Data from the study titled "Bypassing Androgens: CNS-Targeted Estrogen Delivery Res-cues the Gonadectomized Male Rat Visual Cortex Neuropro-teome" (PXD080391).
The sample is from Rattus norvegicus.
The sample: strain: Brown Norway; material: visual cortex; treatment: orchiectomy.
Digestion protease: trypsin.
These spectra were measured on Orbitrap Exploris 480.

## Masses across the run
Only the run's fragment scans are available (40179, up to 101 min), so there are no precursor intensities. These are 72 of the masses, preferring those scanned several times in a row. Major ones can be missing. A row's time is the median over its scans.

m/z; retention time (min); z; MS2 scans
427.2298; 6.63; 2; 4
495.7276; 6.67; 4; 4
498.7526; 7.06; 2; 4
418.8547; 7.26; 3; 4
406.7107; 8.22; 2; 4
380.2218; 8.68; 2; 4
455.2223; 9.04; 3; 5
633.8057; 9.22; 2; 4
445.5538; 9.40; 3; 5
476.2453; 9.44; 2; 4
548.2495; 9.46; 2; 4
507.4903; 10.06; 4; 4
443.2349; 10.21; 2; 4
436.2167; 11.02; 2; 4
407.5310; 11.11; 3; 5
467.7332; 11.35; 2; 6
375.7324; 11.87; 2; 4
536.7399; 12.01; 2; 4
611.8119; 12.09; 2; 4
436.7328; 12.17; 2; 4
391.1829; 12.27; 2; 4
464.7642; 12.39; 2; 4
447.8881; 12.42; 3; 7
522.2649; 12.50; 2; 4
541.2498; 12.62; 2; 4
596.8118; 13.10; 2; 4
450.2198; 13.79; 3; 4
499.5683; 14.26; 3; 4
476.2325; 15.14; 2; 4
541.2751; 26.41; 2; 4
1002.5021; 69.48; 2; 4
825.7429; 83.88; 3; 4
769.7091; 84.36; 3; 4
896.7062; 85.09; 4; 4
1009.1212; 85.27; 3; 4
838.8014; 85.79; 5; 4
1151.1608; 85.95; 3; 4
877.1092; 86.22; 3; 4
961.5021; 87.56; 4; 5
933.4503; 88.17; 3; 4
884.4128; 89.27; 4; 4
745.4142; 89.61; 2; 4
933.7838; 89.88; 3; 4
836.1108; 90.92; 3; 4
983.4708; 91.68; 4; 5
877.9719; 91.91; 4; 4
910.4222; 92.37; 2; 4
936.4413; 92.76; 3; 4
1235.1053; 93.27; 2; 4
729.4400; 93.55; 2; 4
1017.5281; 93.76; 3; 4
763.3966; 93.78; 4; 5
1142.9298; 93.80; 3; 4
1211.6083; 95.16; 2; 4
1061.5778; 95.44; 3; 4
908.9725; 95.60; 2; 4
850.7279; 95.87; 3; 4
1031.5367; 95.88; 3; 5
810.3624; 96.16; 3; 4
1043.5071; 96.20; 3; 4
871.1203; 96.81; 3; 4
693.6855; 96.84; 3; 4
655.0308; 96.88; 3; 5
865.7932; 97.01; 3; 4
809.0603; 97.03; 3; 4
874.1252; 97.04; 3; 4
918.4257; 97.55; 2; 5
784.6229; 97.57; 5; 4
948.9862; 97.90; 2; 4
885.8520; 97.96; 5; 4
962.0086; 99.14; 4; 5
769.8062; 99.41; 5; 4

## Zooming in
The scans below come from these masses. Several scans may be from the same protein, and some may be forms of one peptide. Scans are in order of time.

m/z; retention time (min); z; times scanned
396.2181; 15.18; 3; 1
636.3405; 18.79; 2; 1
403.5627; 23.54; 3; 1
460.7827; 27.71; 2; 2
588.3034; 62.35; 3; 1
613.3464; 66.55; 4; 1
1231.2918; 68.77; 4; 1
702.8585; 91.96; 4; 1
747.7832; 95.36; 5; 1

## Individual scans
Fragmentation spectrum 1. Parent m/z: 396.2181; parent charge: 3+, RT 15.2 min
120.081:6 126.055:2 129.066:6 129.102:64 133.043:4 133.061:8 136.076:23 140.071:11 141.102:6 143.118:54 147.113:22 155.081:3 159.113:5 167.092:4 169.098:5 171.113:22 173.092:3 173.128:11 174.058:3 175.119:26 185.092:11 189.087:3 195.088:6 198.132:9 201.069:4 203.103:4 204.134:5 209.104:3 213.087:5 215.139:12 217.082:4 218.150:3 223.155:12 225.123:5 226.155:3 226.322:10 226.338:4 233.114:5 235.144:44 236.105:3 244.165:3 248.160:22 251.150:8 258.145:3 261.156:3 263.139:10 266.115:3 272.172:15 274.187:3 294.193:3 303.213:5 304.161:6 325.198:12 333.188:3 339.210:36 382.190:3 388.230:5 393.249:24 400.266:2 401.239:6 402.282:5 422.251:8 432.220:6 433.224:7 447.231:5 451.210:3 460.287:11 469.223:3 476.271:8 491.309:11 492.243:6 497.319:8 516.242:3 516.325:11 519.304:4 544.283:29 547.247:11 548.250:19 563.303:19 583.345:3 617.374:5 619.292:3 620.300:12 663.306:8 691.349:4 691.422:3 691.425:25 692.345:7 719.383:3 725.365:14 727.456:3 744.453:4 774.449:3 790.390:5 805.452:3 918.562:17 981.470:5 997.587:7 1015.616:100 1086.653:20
Identified fragments: y1 +K = 147.113, y2 +R = 303.213, y3 +V = 402.282, y4 +N = 516.325, y5 +T = 617.374, y7 +ST = 805.452, b2 +HI = 251.150, b3 +M = 382.190, b4 +S = 469.223, y1-H2O = 129.102, b4-H2O = 451.210, a2 = 223.155
Rank 1: HIMSTTNVRK
Estimated confidence: 90%
Protein: Vesicular glutamate transporter 1 (Slc17a7, Q62634)

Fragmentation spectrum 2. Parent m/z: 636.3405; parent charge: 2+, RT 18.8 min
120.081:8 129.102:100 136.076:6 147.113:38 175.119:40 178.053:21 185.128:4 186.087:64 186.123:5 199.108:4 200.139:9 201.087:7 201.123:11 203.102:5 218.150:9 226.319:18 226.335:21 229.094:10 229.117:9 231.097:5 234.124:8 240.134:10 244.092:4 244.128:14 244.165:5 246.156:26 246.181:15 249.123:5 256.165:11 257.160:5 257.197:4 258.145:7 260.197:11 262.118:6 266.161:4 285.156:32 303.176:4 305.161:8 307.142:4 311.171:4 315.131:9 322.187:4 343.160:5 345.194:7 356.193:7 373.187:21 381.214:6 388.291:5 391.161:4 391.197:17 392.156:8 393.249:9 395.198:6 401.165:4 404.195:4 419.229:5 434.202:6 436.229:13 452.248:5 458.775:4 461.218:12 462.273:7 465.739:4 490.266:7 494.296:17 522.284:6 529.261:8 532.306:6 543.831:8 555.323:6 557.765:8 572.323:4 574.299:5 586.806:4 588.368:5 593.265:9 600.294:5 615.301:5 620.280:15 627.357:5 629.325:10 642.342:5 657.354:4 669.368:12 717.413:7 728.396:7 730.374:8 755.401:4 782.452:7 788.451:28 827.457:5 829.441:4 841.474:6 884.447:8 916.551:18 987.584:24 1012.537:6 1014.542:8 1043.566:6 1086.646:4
Identified fragments: y1 +K = 147.113, y4 +KQE = 532.306, y5 +H = 669.368, y6 +I = 782.452, y8 +NF = 1043.566, y8 2+ = 522.284, y9 2+ +E = 586.806, b2 +VE = 229.117, b3 +N = 343.160, y1-H2O = 129.102, y2-H2O = 258.145, a2 = 201.123, imm(F) = 120.081
Rank 1: VENFIHKQEK
Estimated confidence: 90%
Protein: Phosphatidylinositol transfer protein alpha isoform (Pitpna, P16446)
Apparently also in the isolation window: ANVAKAEAEKIK/2 at m/z 636.37, with b2 = 186.087, y2 = 260.197, b3 = 285.156, b4 = 356.193, y3 = 388.291, b6 = 555.323, y5 = 588.368, y6 = 717.413, b8 = 755.401, y7 = 788.451, b9 = 884.447, y9 = 987.584, b10 = 1012.537, y10 = 1086.646

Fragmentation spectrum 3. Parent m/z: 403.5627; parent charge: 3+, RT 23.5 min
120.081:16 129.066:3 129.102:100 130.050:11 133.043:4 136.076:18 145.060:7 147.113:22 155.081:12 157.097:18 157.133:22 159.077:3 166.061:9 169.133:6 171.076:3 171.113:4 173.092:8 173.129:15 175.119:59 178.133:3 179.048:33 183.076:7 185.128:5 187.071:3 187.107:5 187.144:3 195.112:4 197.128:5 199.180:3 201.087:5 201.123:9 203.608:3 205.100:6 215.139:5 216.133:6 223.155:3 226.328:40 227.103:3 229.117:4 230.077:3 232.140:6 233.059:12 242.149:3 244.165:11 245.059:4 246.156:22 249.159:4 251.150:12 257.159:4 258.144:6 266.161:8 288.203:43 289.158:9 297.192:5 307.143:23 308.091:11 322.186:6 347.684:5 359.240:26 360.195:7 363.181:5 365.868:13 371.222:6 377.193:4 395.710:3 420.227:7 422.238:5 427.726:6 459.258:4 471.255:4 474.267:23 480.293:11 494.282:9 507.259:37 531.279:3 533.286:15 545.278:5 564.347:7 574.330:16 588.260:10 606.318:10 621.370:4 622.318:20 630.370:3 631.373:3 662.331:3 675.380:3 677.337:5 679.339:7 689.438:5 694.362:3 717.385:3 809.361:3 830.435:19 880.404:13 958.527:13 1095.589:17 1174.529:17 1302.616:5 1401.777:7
Identified fragments: y1 +R = 175.119, y2 +A = 246.156, y3 +L = 359.240, y4 +D = 474.267, y7 +ELN = 830.435, y8 +K = 958.527, y9 +H = 1095.589, y9 3+ = 365.868, b2 +IH = 251.150, b5 +KEL = 621.370, y8-NH3 2+ = 471.255, a2 = 223.155
Rank 1: IHKELNDLAR
Estimated confidence: 99%
Protein: Ubiquitin-conjugating enzyme E2 D2 (Ube2d2, P62839)

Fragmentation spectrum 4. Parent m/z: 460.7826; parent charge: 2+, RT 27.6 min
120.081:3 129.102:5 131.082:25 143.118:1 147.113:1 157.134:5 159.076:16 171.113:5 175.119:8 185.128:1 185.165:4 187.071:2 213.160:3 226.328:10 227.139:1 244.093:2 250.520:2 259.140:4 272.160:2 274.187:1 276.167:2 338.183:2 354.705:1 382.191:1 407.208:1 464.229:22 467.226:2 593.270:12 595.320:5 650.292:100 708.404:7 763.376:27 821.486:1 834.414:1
Identified fragments: y1 +R = 175.119, y2 +Y = 338.183, y3 +E = 467.226, y4 +K = 595.320, y5 +L = 708.404, y5 2+ = 354.705, y6 +L = 821.486, b2 +VL = 213.160, a2 = 185.165
Rank 1: VLLKEYR
Estimated confidence: 90%
Protein: Phosphatidylinositol transfer protein alpha isoform (Pitpna, P16446)
Apparently also in the isolation window: SAIGEGMTR/2 at m/z 461.23, with b2 = 159.076, b3 = 272.160, y2 = 276.167, y3 = 407.208, y4 = 464.229, y5 = 593.270, y6 = 650.292, y7 = 763.376, y8 = 834.414

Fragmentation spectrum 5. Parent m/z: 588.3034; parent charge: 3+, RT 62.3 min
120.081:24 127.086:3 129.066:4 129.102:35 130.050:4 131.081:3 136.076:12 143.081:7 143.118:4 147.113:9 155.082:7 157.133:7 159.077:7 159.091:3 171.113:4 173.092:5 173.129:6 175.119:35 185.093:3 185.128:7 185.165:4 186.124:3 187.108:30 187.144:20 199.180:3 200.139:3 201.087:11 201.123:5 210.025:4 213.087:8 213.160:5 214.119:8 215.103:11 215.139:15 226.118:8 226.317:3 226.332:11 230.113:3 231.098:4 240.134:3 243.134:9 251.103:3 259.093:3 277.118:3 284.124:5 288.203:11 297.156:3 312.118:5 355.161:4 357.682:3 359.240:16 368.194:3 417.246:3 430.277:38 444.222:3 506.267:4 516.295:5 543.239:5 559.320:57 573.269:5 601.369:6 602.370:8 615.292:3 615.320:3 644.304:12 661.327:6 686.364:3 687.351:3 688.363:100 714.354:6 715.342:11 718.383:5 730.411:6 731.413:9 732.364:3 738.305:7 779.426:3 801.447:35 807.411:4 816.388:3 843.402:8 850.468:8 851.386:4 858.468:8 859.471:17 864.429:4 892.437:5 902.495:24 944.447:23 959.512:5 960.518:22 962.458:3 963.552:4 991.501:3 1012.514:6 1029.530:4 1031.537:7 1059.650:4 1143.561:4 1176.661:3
Identified fragments: y1 +R = 175.119, y2 +L = 288.203, y3 +A = 359.240, y4 +A = 430.277, y5 +E = 559.320, y6 +E = 688.363, y7 +L = 801.447, y8 +T = 902.495, y9 +E = 1031.537, b6 = 661.327, b7 +A = 732.364, b9 +ET = 962.458, b3-NH3 = 297.156, b4-NH3 = 444.222, b5-NH3 = 573.269, b6-NH3 = 644.304, b7-H2O = 714.354, b7-NH3 = 715.342, b7-H2O 2+ = 357.682, b8-H2O = 843.402, b9-H2O = 944.447, AA internal = 143.081, AL-CO internal = 157.133, EA-CO internal = 173.092, AL internal = 185.128, GK internal = 186.124, TL-CO internal = 187.144, EA internal = 201.087, ET-H2O internal = 213.087, TL internal = 215.139, ET internal = 231.098, LE internal = 243.134, EE internal = 259.093, FE internal = 277.118, imm(F) = 120.081
Rank 1: QGKFEAAETLEEAALR
Estimated confidence: 99%
Protein: Kinesin light chain 1 (Klc1, P37285)

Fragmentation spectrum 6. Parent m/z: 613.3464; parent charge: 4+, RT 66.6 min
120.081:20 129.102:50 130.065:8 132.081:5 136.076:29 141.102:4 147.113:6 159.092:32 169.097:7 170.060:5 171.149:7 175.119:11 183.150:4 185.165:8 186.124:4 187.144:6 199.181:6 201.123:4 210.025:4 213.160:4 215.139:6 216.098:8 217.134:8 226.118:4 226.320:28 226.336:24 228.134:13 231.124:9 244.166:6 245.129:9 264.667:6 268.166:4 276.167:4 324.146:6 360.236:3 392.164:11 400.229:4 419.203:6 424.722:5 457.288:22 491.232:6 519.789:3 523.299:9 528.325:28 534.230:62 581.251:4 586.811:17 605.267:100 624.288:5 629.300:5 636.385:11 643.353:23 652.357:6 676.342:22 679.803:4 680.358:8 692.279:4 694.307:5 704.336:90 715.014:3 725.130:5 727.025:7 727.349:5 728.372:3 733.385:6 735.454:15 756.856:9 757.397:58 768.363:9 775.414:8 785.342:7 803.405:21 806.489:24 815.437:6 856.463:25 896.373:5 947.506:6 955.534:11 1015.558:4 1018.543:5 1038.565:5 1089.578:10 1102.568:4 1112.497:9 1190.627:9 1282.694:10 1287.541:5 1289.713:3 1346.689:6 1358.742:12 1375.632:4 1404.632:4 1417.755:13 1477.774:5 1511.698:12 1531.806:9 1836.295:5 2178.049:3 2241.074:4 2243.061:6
Identified fragments: y1 +R = 175.119, y3 +GK = 360.236, y4 +Y = 523.299, y5 +L = 636.385, y6 +V = 735.454, y7 +A = 806.489, b2 +TL = 215.139, b8 2+ = 424.722, b9 +V = 947.506, b10 +A = 1018.543, b11 +A = 1089.578, b12 +T = 1190.627, b13 2+ +L = 652.357, b14 +N = 1417.755, b15 +N = 1531.806, b12-H2O 2+ = 586.811, b15-H2O 2+ = 757.397, b19-H2O 2+ = 955.534, a2 = 187.144, a3 = 244.166, PAV internal = 268.166, imm(Y) = 136.076
Rank 1: TLGRDHPAVAATLNNLAVLYGKR
Estimated confidence: 99%
Protein: Kinesin light chain 1 (Klc1, P37285) (or a close relative)

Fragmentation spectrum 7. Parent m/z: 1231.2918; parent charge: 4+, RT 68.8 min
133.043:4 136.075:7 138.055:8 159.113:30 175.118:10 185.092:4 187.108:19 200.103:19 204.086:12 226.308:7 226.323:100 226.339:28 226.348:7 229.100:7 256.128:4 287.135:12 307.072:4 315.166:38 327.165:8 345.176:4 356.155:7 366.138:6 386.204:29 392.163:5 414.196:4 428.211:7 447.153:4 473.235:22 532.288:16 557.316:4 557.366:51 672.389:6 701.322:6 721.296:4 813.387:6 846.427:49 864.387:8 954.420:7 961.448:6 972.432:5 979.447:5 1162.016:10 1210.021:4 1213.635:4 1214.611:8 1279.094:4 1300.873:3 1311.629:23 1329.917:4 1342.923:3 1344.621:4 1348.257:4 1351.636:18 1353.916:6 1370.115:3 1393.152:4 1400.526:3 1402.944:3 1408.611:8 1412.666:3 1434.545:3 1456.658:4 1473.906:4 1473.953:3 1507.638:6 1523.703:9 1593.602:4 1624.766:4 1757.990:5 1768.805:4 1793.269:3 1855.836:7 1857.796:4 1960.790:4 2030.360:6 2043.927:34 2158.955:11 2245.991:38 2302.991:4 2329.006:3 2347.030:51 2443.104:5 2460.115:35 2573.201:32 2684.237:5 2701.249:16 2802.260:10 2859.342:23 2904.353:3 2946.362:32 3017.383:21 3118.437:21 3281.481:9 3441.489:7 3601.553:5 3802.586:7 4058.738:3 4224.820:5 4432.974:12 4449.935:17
Identified fragments: none made
Rank 1: not identified

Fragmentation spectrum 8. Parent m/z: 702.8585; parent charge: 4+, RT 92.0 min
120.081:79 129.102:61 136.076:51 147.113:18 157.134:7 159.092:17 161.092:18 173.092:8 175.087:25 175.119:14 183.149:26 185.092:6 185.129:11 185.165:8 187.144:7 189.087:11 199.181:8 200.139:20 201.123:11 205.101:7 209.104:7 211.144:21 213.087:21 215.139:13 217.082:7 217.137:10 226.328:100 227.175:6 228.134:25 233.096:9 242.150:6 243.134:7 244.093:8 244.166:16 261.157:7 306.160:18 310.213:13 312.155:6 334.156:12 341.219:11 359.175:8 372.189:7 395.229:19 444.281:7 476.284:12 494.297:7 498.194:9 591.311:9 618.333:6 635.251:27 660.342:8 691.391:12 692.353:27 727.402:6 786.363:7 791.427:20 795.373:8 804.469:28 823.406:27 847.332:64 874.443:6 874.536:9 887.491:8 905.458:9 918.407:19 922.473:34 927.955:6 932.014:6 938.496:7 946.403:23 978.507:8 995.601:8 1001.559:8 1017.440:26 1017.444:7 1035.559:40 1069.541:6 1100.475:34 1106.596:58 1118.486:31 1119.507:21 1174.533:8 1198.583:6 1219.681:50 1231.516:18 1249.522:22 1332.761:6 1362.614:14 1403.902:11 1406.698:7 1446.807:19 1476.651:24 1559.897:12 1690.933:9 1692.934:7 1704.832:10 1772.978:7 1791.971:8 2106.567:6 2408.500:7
Identified fragments: y1 +K = 147.113, y2 +N = 261.157, y5 +RDQ = 660.342, y6 +Y = 823.406, y7 +V = 922.473, y8 +L = 1035.559, y9 +A = 1106.596, y10 +L = 1219.681, y11 +I = 1332.761, y12 +N = 1446.807, y13 +L = 1559.897, y14 +M = 1690.933, y15 +T = 1791.971, y16 2+ +A = 932.014, b2 +TS = 189.087, b5 +GHD = 498.194, b6 +H = 635.251, b8 +PD = 847.332, b9 +V = 946.403, b10 +A = 1017.440, b11 +T = 1118.486, b12 +M = 1249.522, b13 +L = 1362.614, b14 +N = 1476.651, b15 2+ +I = 795.373, y1-H2O = 129.102, y3-NH3 = 372.189, y15-H2O 2+ = 887.491, b11-H2O = 1100.475, b12-H2O = 1231.516, b15-H2O 2+ = 786.363, a2 = 161.092, a9 = 918.407, LA-CO internal = 157.134, AT internal = 173.092, PD-CO internal = 185.092, LA internal = 185.129, IL-CO internal = 199.181, LN-CO internal = 200.139, TM-CO internal = 205.101, PD internal = 213.087, IL internal = 227.175, LN internal = 228.134, TM internal = 233.096, DQ internal = 244.093, PDV internal = 312.155, LNI internal = 341.219, MLN internal = 359.175, imm(Y) = 136.076
Rank 1: TSGHDHPDVATMLNILALVYRDQNK
Estimated confidence: 99%
Protein: Kinesin light chain 1 (Klc1, P37285)

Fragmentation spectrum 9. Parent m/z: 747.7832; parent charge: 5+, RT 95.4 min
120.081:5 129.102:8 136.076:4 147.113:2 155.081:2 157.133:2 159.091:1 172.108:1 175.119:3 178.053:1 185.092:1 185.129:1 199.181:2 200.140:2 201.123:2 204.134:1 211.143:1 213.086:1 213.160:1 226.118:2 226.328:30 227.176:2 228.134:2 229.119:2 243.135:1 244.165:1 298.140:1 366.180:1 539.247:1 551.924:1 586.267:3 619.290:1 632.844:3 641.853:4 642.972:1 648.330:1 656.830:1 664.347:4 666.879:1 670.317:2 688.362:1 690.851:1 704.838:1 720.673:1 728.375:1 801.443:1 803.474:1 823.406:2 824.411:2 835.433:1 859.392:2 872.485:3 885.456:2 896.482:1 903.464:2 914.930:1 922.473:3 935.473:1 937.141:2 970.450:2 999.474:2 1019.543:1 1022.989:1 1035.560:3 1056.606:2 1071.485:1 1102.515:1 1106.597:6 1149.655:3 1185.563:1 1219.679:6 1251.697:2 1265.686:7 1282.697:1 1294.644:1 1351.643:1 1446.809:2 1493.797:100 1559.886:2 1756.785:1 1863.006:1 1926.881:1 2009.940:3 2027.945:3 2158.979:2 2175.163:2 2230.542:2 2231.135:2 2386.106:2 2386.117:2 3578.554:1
Against scan 8, this peptide measures about 926.47 Da heavier. Shared peaks include scan 8's y1, y6, y7, y8, y9, y10, y12 and y13.
Identified fragments: y1 +K = 147.113, y6 = 823.406, y7 +V = 922.473, y8 +L = 1035.560, y9 +A = 1106.597, y10 +L = 1219.679, y11 2+ +I = 666.879, y12 +N = 1446.809, y13 +L = 1559.886, y15 2+ +TM = 896.482, y16 +A = 1863.006, b19 2+ = 1022.989, y1-H2O = 129.102, b5-H2O = 539.247, b16-NH3 = 1756.785, b18-NH3 = 1926.881, b19-NH3 = 2027.945, b20-NH3 = 2158.979, b22-NH3 = 2386.106, a2 = 172.108, imm(Y) = 136.076
Rank 1: QALEDLEKTSGHDHPDVATMLNILALVYRDQNK
Estimated confidence: 90%
Protein: Kinesin light chain 1 (Klc1, P37285)

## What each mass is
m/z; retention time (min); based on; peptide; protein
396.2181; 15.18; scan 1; HIMSTTNVRK; Slc17a7
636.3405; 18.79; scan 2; VENFIHKQEK; Pitpna
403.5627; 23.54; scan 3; IHKELNDLAR; Ube2d2
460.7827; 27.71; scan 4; VLLKEYR; Pitpna
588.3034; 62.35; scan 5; QGKFEAAETLEEAALR; Klc1
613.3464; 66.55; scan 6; TLGRDHPAVAATLNNLAVLYGKR; Klc1 (or a close relative)
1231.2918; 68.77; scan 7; unknown; -
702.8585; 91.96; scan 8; TSGHDHPDVATMLNILALVYRDQNK; Klc1
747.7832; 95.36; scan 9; QALEDLEKTSGHDHPDVATMLNILALVYRDQNK; Klc1

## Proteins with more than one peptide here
- Scans 2 and 4: 2 peptides of Phosphatidylinositol transfer protein alpha isoform (Pitpna, P16446). These scans cover residues 2-8 and 210-219 of its 271 residues.
- Scans 5, 6, 8 and 9: 4 peptides of Kinesin light chain 1 (Klc1, P37285). These scans cover residues 238-270, 288-310 and 477-492 of its 560 residues. 1 of the peptides could also come from a close relative.